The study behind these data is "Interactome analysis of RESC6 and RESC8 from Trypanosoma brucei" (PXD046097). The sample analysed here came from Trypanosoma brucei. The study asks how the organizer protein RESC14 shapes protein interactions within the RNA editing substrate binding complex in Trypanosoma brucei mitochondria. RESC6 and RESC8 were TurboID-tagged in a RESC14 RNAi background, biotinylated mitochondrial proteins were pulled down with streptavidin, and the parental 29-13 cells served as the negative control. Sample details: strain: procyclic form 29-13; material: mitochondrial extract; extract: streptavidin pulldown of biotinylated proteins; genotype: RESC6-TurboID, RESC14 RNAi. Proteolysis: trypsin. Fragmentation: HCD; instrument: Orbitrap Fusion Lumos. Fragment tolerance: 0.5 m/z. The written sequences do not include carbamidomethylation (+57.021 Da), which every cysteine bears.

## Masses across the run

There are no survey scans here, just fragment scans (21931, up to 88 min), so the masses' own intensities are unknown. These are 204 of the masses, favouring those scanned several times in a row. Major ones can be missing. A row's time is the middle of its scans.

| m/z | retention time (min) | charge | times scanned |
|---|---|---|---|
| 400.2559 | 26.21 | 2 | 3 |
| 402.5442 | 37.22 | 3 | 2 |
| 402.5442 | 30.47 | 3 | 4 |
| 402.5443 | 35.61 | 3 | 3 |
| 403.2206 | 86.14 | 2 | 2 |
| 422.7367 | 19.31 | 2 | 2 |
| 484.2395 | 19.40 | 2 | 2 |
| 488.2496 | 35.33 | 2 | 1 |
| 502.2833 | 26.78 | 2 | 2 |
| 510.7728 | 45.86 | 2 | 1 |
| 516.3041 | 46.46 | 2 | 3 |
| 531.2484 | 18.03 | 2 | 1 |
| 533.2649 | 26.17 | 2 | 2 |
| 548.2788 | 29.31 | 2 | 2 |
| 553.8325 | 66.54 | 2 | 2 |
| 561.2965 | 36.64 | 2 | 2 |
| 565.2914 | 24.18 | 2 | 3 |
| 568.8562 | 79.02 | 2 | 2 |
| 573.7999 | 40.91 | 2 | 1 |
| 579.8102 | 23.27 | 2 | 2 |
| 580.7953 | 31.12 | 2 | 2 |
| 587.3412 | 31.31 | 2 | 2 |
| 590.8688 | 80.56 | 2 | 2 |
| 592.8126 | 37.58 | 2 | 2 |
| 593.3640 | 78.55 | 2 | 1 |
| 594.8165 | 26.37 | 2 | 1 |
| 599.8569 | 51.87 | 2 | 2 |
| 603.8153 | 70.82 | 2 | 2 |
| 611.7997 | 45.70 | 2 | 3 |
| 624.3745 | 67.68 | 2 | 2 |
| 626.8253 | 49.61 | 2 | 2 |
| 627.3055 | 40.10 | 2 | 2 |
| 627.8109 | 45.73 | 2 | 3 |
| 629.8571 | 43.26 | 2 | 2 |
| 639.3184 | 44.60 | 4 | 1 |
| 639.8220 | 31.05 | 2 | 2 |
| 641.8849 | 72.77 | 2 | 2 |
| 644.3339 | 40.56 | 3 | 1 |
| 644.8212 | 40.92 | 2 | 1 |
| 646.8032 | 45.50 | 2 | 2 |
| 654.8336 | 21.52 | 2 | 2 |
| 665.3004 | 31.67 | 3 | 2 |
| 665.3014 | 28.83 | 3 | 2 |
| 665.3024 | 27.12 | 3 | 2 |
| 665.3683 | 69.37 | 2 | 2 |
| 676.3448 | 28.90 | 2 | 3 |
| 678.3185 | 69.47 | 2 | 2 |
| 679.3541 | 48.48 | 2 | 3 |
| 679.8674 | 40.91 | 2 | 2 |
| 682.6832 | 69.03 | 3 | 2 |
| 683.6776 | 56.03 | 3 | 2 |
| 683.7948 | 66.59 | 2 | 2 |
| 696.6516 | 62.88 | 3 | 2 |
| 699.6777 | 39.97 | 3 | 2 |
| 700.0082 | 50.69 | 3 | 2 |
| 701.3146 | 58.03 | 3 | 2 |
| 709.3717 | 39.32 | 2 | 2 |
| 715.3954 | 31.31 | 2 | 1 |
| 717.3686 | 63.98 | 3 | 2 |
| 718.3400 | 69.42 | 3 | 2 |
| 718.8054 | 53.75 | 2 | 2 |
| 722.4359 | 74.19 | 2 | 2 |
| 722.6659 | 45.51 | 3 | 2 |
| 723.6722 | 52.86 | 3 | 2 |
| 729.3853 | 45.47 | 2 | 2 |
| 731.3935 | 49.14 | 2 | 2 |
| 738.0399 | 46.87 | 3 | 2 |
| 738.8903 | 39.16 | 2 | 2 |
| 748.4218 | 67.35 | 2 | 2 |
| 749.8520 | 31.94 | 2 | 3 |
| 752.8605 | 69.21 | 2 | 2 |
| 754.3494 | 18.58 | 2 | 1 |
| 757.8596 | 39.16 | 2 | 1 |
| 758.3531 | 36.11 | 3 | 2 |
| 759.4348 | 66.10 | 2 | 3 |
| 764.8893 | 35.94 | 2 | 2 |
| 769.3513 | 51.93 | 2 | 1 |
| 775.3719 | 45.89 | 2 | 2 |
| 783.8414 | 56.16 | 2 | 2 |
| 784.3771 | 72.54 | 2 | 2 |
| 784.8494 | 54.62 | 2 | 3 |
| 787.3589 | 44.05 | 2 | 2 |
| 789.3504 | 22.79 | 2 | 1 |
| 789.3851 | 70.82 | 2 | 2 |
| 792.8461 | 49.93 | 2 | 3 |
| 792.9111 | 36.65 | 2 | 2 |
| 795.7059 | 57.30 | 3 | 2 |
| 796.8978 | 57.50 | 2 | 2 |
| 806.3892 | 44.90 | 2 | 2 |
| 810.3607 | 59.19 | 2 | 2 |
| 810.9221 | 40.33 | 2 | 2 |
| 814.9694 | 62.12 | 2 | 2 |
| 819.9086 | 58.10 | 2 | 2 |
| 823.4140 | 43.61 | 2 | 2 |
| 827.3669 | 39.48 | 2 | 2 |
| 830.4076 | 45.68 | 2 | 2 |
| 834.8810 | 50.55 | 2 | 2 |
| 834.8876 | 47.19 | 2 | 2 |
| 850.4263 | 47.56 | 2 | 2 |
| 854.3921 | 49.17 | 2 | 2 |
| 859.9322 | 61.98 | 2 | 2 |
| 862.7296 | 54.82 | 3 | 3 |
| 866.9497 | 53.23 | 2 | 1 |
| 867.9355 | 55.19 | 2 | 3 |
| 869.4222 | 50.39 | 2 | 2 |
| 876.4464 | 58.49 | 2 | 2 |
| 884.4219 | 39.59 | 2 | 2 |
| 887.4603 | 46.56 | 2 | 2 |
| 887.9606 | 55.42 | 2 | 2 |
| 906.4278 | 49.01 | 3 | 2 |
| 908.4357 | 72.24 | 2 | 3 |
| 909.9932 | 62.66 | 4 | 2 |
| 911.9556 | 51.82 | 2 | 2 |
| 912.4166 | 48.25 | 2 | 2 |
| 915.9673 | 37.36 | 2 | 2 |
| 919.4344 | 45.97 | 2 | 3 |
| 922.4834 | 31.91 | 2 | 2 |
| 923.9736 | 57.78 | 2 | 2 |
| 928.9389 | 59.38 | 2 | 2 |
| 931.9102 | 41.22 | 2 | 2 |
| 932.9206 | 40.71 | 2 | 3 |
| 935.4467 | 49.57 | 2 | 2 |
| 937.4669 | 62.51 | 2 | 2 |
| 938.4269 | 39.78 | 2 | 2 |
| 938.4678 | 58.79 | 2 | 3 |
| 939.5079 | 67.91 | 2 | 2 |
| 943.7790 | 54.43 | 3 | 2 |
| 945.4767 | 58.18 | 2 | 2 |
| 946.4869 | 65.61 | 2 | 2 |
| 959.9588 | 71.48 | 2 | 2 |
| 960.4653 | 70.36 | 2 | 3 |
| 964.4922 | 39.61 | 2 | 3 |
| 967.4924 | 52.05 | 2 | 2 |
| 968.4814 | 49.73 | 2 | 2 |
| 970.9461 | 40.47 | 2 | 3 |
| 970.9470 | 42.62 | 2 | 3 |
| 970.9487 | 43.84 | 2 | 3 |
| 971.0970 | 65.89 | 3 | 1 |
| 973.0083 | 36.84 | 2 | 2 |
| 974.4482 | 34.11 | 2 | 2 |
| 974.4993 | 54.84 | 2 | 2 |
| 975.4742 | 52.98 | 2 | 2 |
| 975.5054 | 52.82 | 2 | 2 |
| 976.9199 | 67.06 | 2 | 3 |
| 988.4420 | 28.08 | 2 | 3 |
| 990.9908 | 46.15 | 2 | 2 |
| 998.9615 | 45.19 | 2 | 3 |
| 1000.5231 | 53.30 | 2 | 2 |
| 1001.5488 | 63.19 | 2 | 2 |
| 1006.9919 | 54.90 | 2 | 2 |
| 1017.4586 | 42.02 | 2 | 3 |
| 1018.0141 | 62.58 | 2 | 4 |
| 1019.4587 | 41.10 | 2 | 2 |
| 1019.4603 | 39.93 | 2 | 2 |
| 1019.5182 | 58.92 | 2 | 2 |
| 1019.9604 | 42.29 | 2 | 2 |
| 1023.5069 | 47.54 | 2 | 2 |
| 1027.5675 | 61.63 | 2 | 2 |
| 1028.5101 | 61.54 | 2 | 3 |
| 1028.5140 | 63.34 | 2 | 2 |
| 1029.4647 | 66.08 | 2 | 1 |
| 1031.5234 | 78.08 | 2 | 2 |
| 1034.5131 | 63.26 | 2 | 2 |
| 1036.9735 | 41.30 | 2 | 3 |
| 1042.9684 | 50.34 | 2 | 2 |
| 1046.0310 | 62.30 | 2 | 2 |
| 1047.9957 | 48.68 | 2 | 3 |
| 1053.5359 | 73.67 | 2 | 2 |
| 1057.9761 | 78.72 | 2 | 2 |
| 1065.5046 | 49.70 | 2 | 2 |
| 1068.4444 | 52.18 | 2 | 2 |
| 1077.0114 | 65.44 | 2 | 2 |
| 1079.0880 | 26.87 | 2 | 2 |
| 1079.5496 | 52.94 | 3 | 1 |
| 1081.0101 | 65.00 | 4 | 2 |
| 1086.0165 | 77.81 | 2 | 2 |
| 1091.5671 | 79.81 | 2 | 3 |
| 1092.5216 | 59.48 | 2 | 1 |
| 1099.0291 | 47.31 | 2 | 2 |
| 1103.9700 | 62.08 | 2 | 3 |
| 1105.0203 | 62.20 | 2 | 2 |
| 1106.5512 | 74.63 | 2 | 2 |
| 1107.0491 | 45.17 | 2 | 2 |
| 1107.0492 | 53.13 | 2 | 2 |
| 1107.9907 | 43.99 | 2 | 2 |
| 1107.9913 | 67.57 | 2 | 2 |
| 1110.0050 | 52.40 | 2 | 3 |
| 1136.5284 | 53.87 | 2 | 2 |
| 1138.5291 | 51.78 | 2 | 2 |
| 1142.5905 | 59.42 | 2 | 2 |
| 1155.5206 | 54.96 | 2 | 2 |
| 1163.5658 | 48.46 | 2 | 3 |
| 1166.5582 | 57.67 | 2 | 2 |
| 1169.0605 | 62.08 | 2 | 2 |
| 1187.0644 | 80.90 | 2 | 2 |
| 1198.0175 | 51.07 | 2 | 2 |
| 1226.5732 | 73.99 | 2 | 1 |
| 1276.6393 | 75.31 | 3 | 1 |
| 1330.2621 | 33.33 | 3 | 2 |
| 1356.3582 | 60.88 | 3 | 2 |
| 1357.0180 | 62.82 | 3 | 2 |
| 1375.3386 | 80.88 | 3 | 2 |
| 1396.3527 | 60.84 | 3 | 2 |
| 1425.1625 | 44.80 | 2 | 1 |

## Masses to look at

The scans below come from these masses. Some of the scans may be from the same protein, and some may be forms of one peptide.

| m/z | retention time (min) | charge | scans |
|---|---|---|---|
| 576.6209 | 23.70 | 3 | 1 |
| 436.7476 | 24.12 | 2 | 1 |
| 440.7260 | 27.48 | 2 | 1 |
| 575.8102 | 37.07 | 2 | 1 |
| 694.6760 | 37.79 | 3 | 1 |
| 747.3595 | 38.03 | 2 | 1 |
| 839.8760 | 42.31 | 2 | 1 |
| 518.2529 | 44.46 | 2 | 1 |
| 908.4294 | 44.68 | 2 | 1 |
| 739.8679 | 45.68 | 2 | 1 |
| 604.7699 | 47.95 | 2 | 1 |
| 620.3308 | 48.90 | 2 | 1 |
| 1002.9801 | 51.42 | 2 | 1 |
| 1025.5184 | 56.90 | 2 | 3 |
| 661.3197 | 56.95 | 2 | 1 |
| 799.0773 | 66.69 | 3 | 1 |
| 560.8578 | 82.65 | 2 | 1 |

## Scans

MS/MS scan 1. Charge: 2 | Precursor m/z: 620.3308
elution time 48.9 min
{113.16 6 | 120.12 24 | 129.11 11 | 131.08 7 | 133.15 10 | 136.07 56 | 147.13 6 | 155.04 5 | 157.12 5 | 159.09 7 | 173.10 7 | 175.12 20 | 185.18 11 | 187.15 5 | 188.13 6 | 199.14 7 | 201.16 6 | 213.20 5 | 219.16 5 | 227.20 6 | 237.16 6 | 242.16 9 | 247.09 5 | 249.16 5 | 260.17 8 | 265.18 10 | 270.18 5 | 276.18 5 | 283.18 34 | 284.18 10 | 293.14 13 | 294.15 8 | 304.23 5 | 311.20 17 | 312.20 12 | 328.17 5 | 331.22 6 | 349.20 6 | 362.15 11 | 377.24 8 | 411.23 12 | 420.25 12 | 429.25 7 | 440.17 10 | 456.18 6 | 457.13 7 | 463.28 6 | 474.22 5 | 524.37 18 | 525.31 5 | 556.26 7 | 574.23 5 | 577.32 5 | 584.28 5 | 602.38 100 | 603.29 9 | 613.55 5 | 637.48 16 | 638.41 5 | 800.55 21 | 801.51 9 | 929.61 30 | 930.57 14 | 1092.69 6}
Matches: {"FYEYLLVHR": 0.99}
Protein: ATP synthase subunit alpha, mitochondrial (Tb427.07.7420, Q9GS23)
Fragment matches: {"Imm-Y": 136.07, "a2": 283.18, "y7": 929.61, "y6": 800.55, "y1": 175.12, "y4": 524.37, "b2": 311.20, "y5": 637.48, "y7 M+1": 930.57, "b2-18": 293.14, "y2": 312.20, "y3": 411.23, "b3": 440.17, "y6 M+1": 801.51, "b4": 603.29, "y8": 1092.69, "y1-18": 157.12, "y5 M+1": 638.41, "y4 M+1": 525.31}

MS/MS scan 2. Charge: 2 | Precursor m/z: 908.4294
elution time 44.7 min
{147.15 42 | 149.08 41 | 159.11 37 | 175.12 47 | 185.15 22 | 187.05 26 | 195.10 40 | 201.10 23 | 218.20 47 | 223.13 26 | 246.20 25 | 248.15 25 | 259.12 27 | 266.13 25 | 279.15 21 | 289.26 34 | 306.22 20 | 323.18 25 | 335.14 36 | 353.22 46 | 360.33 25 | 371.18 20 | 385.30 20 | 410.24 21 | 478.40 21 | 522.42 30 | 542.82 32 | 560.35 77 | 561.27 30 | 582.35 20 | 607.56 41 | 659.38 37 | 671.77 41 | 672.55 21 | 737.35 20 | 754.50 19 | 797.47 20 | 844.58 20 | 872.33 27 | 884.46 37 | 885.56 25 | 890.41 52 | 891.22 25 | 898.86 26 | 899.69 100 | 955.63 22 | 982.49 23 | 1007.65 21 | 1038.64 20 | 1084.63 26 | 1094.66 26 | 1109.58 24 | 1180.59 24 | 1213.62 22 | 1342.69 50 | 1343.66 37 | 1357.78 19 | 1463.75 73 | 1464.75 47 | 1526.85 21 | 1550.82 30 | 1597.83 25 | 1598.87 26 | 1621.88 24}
Matches: {"HGASPGEAAGALCDYALR": 0.99}
Protein: Protein phosphatase 2C, putative (Tb10.70.1410, Q38B45)
Fragment matches: {"precursor-18^2+": 899.69, "y14": 1463.75, "y14 M+1": 1464.75, "y1": 175.12, "b4": 353.22, "b2": 195.10, "b4-18": 335.14, "y4": 522.42, "y15": 1550.82, "b3-18": 248.15, "b3": 266.13, "y10": 1109.58, "y11": 1180.59, "y16": 1621.88, "y9": 1038.64, "y6": 797.47}

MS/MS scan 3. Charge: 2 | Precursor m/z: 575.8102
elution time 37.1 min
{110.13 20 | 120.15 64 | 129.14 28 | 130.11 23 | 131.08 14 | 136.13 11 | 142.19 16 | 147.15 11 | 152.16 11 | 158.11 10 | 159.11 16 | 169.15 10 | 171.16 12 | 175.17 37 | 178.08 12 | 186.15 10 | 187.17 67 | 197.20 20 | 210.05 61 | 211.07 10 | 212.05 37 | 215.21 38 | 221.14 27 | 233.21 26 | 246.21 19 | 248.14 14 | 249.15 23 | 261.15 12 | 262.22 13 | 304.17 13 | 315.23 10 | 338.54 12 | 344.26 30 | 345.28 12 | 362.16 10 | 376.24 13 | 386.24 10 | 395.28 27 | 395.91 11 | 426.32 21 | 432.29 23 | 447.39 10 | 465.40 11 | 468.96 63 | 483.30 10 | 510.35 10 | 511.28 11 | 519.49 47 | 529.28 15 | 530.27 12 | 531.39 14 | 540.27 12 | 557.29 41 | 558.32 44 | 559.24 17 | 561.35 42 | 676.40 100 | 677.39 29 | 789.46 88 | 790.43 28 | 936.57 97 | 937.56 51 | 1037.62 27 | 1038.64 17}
Matches: {"LTFLDEKER": 0.99}
Protein: RanBP2-type domain-containing protein (Tb10.70.1120, Q38B22)
Fragment matches: {"y5": 676.40, "y7": 936.57, "y6": 789.46, "a2": 187.17, "Imm-F": 120.15, "y7^2+": 468.96, "y7 M+1": 937.56, "y8^2+": 519.49, "y4": 561.35, "b2": 215.21, "y1": 175.17, "b3-18": 344.26, "y5 M+1": 677.39, "y6 M+1": 790.43, "y8": 1037.62, "y6^2+": 395.28, "y3": 432.29, "b2-18": 197.20, "y8 M+1": 1038.64, "y2": 304.17, "a4": 447.39, "b3": 362.16, "y1-17": 158.11}

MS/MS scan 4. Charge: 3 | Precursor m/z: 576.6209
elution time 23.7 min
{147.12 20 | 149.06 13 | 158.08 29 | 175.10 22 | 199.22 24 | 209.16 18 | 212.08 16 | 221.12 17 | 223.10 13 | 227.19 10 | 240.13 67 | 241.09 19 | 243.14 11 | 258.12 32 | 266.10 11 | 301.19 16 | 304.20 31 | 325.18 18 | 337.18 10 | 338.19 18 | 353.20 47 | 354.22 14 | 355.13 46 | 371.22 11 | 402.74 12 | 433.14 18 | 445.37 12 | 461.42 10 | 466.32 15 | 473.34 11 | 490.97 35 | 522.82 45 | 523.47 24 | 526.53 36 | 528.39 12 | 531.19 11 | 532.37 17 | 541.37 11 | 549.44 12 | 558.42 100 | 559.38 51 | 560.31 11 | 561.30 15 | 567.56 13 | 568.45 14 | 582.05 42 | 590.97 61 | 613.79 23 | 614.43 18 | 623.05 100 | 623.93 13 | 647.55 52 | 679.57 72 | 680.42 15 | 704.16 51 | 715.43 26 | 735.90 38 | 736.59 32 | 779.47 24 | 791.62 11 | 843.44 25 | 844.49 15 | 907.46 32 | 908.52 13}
Matches: {"EQLIEAHQAM[+15.9949]KEER": 0.99}
Protein: Trichohyalin (Tb07.13M20.220, Q57YC0)
Fragment matches: {"y10^2+": 623.05, "y9^2+": 558.42, "y11^2+": 679.57, "b2-18": 240.13, "b3-18": 353.20, "y8^2+": 522.82, "y12^2+": 735.90, "y12^3+": 490.97, "y7": 907.46, "b2": 258.12, "y2": 304.20, "y1-17": 158.08, "y6": 779.47, "y1": 175.10, "y3": 433.14, "b4-18 or b8-18^2+": 466.32, "y4": 561.30, "b3-18 M+1": 354.22, "y7 M+1": 908.52, "b3": 371.22}

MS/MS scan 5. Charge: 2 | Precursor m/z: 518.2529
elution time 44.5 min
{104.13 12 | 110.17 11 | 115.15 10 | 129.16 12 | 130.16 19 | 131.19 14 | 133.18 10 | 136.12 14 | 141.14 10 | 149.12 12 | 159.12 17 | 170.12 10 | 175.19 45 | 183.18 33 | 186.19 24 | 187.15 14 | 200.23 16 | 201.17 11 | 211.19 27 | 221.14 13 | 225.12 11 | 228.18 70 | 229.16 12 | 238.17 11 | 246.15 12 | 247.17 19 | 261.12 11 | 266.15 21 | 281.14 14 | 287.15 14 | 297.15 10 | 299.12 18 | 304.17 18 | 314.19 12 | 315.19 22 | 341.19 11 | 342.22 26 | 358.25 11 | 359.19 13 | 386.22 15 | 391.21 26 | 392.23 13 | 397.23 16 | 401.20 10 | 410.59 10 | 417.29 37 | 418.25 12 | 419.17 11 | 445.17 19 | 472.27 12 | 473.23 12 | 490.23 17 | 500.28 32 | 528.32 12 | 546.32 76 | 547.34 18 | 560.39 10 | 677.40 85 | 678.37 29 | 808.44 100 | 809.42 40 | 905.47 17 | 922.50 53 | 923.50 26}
Matches: {"LNMMEIER": 0.99}
Protein: Trichohyalin (Tb07.13M20.220, Q57YC0)
Fragment matches: {"y6": 808.44, "y5": 677.40, "y4": 546.32, "b2": 228.18, "y7": 922.50, "y1": 175.19, "y6 M+1": 809.42, "y3": 417.29, "y5 M+1": 678.37, "b2-17": 211.19, "y7 M+1": 923.50, "b3-17": 342.22, "y4 M+1": 547.34, "y2": 304.17, "b4": 490.23, "y7-17": 905.47, "a2": 200.23, "y2-17": 287.15, "b3": 359.19, "b4-17": 473.23, "b4-18": 472.27, "y4-18": 528.32, "Imm-M": 104.13, "y3 M+1": 418.25, "b3-18": 341.19}

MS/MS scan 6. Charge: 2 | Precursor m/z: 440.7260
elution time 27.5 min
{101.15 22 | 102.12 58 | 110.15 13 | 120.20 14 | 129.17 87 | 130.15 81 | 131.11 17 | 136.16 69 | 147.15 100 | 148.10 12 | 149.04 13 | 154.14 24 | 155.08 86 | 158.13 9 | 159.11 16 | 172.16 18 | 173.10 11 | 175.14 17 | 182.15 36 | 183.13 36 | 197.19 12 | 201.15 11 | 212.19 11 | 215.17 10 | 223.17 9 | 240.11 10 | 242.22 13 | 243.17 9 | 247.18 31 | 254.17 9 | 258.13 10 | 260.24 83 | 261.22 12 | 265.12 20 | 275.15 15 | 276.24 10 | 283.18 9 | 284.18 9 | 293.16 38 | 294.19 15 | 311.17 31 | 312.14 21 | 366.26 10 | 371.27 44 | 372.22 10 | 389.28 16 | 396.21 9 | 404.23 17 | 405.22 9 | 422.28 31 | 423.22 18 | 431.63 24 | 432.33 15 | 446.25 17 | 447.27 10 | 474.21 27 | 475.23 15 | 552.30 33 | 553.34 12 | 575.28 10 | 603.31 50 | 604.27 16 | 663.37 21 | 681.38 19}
Matches: {"QAEYELK": 0.95}
Protein: Trichohyalin (Tb07.13M20.220, Q57YC0)
Fragment matches: {"y1": 147.15, "y1-18": 129.17, "y2": 260.24, "Imm-Y": 136.16, "b5-18": 603.31, "b2-18": 182.15, "y4": 552.30, "b3-18": 311.17, "b4-18": 474.21, "a1": 101.15, "y5": 681.38, "a2": 172.16, "y3": 389.28, "y2-18": 242.22, "y4 M+1": 553.34}

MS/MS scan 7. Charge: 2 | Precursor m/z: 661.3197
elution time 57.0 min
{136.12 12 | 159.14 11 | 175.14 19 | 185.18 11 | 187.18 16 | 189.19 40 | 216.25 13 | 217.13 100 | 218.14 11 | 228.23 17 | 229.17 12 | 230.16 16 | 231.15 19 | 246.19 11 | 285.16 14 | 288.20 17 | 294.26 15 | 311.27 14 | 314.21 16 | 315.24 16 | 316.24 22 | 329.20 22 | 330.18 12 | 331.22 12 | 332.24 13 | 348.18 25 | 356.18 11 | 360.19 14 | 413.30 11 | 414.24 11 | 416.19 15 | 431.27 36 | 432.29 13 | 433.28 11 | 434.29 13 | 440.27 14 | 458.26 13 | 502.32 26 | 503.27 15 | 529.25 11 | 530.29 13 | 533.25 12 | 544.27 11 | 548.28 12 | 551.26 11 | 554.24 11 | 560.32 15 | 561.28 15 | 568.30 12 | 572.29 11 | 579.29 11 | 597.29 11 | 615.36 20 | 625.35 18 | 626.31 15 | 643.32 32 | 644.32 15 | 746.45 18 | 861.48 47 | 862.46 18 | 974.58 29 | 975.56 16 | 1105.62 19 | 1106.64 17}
Matches: {"SEMLDMIAHFK": 0.99}
Protein: Trichohyalin (Tb07.13M20.220, Q57YC0)
Fragment matches: {"b2": 217.13, "y7": 861.48, "a2": 189.19, "y3": 431.27, "y8": 974.58, "y4": 502.32, "b3": 348.18, "y5": 615.36, "y9": 1105.62, "y7 M+1": 862.46, "y6": 746.45, "y8 M+1": 975.56, "y2": 294.26, "y3 M+1": 432.29, "y3-17": 414.24, "y3-18": 413.30}

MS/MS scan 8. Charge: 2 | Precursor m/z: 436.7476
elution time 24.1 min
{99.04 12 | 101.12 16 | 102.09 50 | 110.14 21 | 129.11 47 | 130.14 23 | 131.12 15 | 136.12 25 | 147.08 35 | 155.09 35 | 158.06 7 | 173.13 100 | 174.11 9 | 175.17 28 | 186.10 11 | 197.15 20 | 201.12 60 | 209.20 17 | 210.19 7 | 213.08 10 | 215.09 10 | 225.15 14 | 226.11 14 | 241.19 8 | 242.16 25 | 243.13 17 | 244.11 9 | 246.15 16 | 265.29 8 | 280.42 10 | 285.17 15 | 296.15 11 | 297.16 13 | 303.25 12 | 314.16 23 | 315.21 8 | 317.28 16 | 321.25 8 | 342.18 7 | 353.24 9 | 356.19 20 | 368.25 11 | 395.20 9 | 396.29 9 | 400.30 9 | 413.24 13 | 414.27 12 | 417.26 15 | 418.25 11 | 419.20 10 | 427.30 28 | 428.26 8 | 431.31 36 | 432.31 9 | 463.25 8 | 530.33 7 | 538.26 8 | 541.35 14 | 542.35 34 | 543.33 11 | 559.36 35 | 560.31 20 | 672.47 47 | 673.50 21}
Matches: {"AEIQNAVK": 0.99}
Protein: Trichohyalin (Tb07.13M20.220, Q57YC0)
Fragment matches: {"a2": 173.13, "b2": 201.12, "y6": 672.47, "y1-18": 129.11, "y4": 431.31, "y1": 147.08, "y5": 559.36, "y5-17": 542.35, "b3": 314.16, "y6 M+1": 673.50, "y2": 246.15, "y3": 317.28, "y5-17 M+1": 543.33, "b3-18": 296.15, "y5^2+": 280.42, "y4 M+1": 432.31, "b5-18": 538.26}

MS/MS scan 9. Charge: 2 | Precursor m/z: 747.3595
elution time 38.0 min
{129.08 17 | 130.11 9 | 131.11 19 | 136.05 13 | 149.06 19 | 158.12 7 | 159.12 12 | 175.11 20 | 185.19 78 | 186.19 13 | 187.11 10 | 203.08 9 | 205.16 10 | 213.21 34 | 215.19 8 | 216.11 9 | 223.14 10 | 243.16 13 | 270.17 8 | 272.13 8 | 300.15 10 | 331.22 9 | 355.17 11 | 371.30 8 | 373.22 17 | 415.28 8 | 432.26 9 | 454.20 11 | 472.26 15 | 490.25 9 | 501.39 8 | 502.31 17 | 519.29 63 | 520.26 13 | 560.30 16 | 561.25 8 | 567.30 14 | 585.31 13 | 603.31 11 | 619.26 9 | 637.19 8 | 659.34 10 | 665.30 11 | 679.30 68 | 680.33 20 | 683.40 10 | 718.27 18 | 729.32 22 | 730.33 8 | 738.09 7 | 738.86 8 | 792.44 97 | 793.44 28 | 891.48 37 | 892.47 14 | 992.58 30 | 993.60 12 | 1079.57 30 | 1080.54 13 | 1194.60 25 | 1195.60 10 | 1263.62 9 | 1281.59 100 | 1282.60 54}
Matches: {"LVSDSTVLCPSCR": 0.99}
Protein: RanBP2-type domain-containing protein (Tb10.70.1120, Q38B22)
Fragment matches: {"y11": 1281.59, "y6": 792.44, "a2": 185.19, "y5": 679.30, "y4": 519.29, "y11 M+1": 1282.60, "y7": 891.48, "b2": 213.21, "y8": 992.58, "y9": 1079.57, "y6 M+1": 793.44, "y10": 1194.60, "y1": 175.11, "y5 M+1": 680.33, "b5": 502.31, "y7 M+1": 892.47, "y9 M+1": 1080.54, "b6-18": 585.31, "y4 M+1": 520.26, "y8 M+1": 993.60, "b6": 603.31, "b3": 300.15, "y10 M+1": 1195.60, "y11-18": 1263.62, "b4": 415.28, "y4-18": 501.39, "y1-17": 158.12}

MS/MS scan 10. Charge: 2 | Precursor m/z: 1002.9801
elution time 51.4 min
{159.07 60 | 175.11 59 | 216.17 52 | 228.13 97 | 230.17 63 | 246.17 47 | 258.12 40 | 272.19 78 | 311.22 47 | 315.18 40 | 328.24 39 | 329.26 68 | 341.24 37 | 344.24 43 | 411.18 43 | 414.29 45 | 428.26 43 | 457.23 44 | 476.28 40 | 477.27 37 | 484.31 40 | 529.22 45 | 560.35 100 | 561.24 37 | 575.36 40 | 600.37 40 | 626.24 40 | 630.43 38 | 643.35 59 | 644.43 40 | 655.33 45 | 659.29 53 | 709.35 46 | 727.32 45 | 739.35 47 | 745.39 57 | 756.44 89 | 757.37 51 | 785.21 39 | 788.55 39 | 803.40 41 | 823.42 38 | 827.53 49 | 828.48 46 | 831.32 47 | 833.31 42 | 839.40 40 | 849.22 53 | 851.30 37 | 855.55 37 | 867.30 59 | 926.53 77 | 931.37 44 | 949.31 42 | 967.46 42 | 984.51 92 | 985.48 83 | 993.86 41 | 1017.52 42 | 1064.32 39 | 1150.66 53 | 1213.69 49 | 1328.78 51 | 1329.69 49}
Matches: {"WEQTMDSTVVAGVADAAPR at M+1": 0.98}
Protein: Chaperonin HSP60, mitochondrial (Tb06.4F7.210, Q586A7)
Fragment matches: {"y8": 756.44, "y2": 272.19, "y10": 926.53, "y1": 175.11, "b5-17": 659.29, "y14": 1328.78, "y8 M+1": 757.37, "y14 M+1": 1329.69, "y13": 1213.69, "y9": 827.53, "y4": 414.29, "y5": 529.22, "precursor-18^2+": 993.86, "y6": 600.37}

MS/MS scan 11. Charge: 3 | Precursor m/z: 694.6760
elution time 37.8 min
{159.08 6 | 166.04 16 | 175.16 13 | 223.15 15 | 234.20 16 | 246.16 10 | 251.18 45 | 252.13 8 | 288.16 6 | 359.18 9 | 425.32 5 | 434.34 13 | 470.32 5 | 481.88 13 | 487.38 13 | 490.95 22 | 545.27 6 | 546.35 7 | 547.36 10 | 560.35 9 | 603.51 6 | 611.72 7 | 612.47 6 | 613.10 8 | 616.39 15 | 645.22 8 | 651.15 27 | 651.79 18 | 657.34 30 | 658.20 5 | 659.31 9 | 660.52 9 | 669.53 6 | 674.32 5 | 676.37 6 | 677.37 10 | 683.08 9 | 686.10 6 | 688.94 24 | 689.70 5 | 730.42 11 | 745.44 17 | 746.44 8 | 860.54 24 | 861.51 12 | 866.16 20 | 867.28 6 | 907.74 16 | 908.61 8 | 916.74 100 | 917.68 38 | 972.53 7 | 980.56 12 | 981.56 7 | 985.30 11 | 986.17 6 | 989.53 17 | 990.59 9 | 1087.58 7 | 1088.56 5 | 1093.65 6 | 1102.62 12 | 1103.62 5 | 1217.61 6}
Matches: {"LHTLRDEDLEDEEQLAR": 0.99}
Protein: RanBP2-type domain-containing protein (Tb10.70.1120, Q38B22)
Fragment matches: {"y15^2+": 916.74, "b2": 251.18, "y16^3+": 657.34, "y7": 860.54, "precursor-18^3+": 688.94, "b8^2+": 490.95, "y14^2+": 866.16, "y6": 745.44, "y8": 989.53, "y15-18^2+": 907.74, "a2": 223.15, "y5": 616.39, "b8-18^2+": 481.88, "y1": 175.16, "y4": 487.38, "b8": 980.56, "y7 M+1": 861.51, "y9": 1102.62, "y16^2+": 985.30, "b9^2+": 547.36, "y2": 246.16, "b11-18^2+": 660.52, "y3": 359.18, "y8 M+1": 990.59, "y6 M+1": 746.44, "b8 M+1": 981.56, "y8-17": 972.53, "b11^2+": 669.53, "b9": 1093.65, "y10": 1217.61, "y4-17": 470.32, "y9 M+1": 1103.62}

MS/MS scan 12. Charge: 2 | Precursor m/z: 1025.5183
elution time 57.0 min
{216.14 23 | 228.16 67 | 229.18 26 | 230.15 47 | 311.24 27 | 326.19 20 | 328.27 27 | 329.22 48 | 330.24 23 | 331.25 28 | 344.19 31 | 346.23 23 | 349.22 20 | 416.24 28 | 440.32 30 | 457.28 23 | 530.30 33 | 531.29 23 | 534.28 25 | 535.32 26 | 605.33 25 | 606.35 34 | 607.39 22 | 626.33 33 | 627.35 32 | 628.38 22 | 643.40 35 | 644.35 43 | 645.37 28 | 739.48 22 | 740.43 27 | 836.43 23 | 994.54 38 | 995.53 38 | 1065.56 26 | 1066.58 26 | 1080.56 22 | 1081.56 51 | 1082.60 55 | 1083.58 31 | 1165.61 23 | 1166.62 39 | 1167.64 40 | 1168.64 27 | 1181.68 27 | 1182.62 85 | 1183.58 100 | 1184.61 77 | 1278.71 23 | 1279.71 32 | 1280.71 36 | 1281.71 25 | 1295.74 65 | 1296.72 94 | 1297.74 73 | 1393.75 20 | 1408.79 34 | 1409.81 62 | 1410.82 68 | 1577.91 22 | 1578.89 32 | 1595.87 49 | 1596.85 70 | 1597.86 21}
Matches: no peptide assigned

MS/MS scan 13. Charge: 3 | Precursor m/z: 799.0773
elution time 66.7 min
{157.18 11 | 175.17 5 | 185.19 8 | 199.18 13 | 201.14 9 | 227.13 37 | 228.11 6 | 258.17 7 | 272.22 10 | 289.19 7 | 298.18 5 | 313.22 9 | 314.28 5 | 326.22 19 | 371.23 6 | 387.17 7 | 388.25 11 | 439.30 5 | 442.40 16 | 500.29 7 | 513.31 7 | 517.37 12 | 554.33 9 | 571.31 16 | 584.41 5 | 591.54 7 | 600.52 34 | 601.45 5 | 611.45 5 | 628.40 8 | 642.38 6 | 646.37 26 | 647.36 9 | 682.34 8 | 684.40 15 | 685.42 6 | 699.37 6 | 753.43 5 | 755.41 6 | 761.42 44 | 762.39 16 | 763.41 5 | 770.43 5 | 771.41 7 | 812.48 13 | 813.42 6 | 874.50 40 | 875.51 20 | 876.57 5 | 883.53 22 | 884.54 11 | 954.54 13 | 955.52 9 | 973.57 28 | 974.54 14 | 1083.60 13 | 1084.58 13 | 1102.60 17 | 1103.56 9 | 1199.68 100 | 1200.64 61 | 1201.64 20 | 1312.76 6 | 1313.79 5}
Matches: {"AIQEELQAAELPEVLDEEVNR": 0.99}
Protein: Trichohyalin (Tb07.13M20.220, Q57YC0)
Fragment matches: {"y10": 1199.68, "y10 M+1": 1200.64, "y6": 761.42, "y7": 874.50, "y10^2+": 600.52, "y8": 973.57, "y5": 646.37, "b8": 883.53, "y9": 1102.60, "b5": 571.31, "b4": 442.40, "y6 M+1": 762.39, "b6": 684.40, "y8 M+1": 974.54, "b7": 812.48, "y9-18": 1084.58, "b10": 1083.60, "b9": 954.54, "y4": 517.37, "a2 or y1-18": 157.18, "y3": 388.25, "b8 M+1": 884.54, "y2-17": 272.22, "b5-17": 554.33, "y9 M+1": 1103.56, "b3": 313.22, "b2": 185.19, "y5-18": 628.40, "y2": 289.19, "y4-17": 500.29, "y10-18^2+": 591.54, "y3-17": 371.23, "b7 M+1": 813.42, "y11": 1312.76, "b6 M+1": 685.42, "y1": 175.17, "y11 M+1": 1313.79}

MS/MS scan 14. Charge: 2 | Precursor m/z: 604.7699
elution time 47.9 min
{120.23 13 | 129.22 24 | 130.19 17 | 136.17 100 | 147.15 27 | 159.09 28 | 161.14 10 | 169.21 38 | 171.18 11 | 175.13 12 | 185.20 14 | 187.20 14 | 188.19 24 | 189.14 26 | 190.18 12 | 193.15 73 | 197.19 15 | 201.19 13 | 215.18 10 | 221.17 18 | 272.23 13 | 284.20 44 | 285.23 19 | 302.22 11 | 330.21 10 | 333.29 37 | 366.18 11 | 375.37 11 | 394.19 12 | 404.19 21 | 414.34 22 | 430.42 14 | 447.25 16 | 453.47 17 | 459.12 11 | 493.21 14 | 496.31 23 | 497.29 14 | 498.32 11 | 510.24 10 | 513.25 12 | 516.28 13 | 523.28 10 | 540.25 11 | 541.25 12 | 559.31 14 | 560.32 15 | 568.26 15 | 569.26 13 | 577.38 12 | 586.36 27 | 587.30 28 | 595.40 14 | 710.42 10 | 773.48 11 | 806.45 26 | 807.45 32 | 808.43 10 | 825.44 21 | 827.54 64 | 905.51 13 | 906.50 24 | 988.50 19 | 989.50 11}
Matches: {"GYYDDVYWK": 0.98}
Protein: Small ribosomal subunit protein uS5 C-terminal domain-containing protein (Tb10.70.0530, Q38AX6)
Fragment matches: {"Imm-Y": 136.17, "a2": 193.15, "y2": 333.29, "Imm-W": 159.09, "y1": 147.15, "y3": 496.31, "y6": 825.44, "y7": 988.50, "b2": 221.17, "y4": 595.40, "y7 M+1": 989.50, "b3-18": 366.18, "y5": 710.42}

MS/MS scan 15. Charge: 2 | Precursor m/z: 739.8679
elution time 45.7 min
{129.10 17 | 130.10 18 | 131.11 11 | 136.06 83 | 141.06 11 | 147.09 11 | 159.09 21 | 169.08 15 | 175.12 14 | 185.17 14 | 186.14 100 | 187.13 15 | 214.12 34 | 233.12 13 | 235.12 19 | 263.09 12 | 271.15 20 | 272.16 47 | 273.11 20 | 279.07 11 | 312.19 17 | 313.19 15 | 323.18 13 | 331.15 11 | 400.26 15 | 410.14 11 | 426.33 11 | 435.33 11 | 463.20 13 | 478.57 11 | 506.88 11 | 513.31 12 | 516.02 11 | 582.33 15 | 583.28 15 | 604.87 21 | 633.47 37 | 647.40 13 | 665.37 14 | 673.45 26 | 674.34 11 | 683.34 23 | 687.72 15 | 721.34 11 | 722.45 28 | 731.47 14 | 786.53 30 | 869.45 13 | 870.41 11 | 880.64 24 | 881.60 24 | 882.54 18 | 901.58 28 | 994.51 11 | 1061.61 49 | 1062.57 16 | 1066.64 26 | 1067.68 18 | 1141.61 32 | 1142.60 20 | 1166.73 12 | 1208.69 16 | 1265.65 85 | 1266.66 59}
Matches: {"NVGFCDICLKPR": 0.99}
Protein: RanBP2-type domain-containing protein (Tb10.70.1120, Q38B22)
Fragment matches: {"a2": 186.14, "y10": 1265.65, "y10 M+1": 1266.66, "y8": 1061.61, "y2": 272.16, "y10^2+": 633.47, "b2": 214.12, "y6": 786.53, "y7": 901.58, "y5": 673.45, "b3": 271.15, "y9": 1208.69, "y8 M+1": 1062.57, "b4-18 or y3": 400.26, "y1": 175.12, "y4": 513.31, "y5 M+1": 674.34}

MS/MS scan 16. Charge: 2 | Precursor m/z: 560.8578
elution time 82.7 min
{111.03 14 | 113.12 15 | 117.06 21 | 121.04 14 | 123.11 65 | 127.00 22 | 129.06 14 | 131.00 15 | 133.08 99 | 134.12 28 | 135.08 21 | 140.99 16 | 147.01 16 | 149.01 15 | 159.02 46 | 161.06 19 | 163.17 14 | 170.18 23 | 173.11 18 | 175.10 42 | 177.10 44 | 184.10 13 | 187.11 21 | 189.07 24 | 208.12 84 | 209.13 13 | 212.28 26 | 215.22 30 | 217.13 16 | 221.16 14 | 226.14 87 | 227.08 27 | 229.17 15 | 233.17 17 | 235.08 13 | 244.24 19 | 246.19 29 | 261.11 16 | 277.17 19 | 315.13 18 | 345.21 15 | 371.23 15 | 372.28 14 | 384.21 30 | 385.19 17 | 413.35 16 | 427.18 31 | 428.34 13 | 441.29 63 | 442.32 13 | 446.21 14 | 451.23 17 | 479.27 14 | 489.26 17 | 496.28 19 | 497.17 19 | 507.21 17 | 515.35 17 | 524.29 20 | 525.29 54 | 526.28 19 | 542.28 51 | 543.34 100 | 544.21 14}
Matches: unknown

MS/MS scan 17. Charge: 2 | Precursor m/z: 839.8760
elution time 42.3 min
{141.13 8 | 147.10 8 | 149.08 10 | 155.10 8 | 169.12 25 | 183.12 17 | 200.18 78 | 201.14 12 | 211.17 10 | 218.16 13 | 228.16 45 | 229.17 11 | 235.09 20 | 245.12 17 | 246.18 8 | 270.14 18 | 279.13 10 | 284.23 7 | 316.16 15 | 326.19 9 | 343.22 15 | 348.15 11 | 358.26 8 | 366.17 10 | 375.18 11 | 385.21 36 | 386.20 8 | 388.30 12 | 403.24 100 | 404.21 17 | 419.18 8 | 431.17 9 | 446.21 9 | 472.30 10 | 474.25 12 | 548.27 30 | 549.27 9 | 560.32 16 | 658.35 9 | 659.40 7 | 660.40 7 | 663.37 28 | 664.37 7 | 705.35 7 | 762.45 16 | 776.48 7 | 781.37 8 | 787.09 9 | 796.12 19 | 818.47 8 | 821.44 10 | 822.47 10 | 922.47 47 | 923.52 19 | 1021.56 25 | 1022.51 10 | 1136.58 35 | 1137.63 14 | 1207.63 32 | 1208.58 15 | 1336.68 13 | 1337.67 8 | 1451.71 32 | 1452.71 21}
Matches: {"NLDEADVCVDCGIAK": 0.99}
Protein: RanBP2-type domain-containing protein (Tb10.70.1120, Q38B22)
Fragment matches: {"a2": 200.18, "y8": 922.47, "b2": 228.16, "y10": 1136.58, "y13": 1451.71, "y11": 1207.63, "y5": 548.27, "y6": 663.37, "y9": 1021.56, "y13 M+1": 1452.71, "y8 M+1": 923.52, "y7": 762.45, "b3": 343.22, "y11 M+1": 1208.58, "y10 M+1": 1137.63, "y2": 218.16, "y12": 1336.68, "y4": 388.30, "b4": 472.30, "y9 M+1": 1022.51, "b2-17": 211.17, "y5 M+1": 549.27, "b3-17": 326.19, "b6": 658.35, "y1": 147.10, "y12 M+1": 1337.67, "y6 M+1": 664.37}

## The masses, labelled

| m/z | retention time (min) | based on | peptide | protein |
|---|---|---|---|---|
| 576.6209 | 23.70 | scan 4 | EQLIEAHQAM[+15.9949]KEER | Tb07.13M20.220 |
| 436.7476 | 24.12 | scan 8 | AEIQNAVK | Tb07.13M20.220 |
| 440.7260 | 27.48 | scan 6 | QAEYELK | Tb07.13M20.220 |
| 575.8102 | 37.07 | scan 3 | LTFLDEKER | RanBP2-type domain-containing protein (Q38B22) |
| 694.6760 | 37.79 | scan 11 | LHTLRDEDLEDEEQLAR | RanBP2-type domain-containing protein (Q38B22) |
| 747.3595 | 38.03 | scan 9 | LVSDSTVLCPSCR | RanBP2-type domain-containing protein (Q38B22) |
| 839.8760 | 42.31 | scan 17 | NLDEADVCVDCGIAK | RanBP2-type domain-containing protein (Q38B22) |
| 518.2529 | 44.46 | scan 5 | LNMMEIER | Tb07.13M20.220 |
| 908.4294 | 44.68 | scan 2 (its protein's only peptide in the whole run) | HGASPGEAAGALCDYALR | Protein phosphatase 2C, putative (Q38B45) (rests on one peptide) |
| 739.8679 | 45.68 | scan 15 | NVGFCDICLKPR | RanBP2-type domain-containing protein (Q38B22) |
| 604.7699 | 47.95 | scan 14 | GYYDDVYWK | Small ribosomal subunit protein uS5 C-terminal domain-containing protein (Q38AX6) |
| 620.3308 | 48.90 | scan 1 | FYEYLLVHR | Tb427.07.7420 |
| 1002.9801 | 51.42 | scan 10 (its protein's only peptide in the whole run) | WEQTMDSTVVAGVADAAPR at M+1 | Tb06.4F7.210 (rests on one peptide) |
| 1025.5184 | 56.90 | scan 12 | not assigned | - |
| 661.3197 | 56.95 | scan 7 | SEMLDMIAHFK | Tb07.13M20.220 |
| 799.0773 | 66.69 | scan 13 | AIQEELQAAELPEVLDEEVNR | Tb07.13M20.220 |
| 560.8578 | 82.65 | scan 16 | not assigned | - |

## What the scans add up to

- Scans 3, 9, 11, 15 and 17: 5 peptides of RanBP2-type domain-containing protein (Tb10.70.1120, Q38B22). These scans cover residues 27-43, 285-297, 447-458, 795-803 and 986-1000 of its 1003 residues.
- Scans 4, 5, 6, 7, 8 and 13: 6 peptides of Trichohyalin (Tb07.13M20.220, Q57YC0). These scans cover residues 72-79, 166-186, 192-199, 279-292, 336-342 and 352-362 of its 608 residues.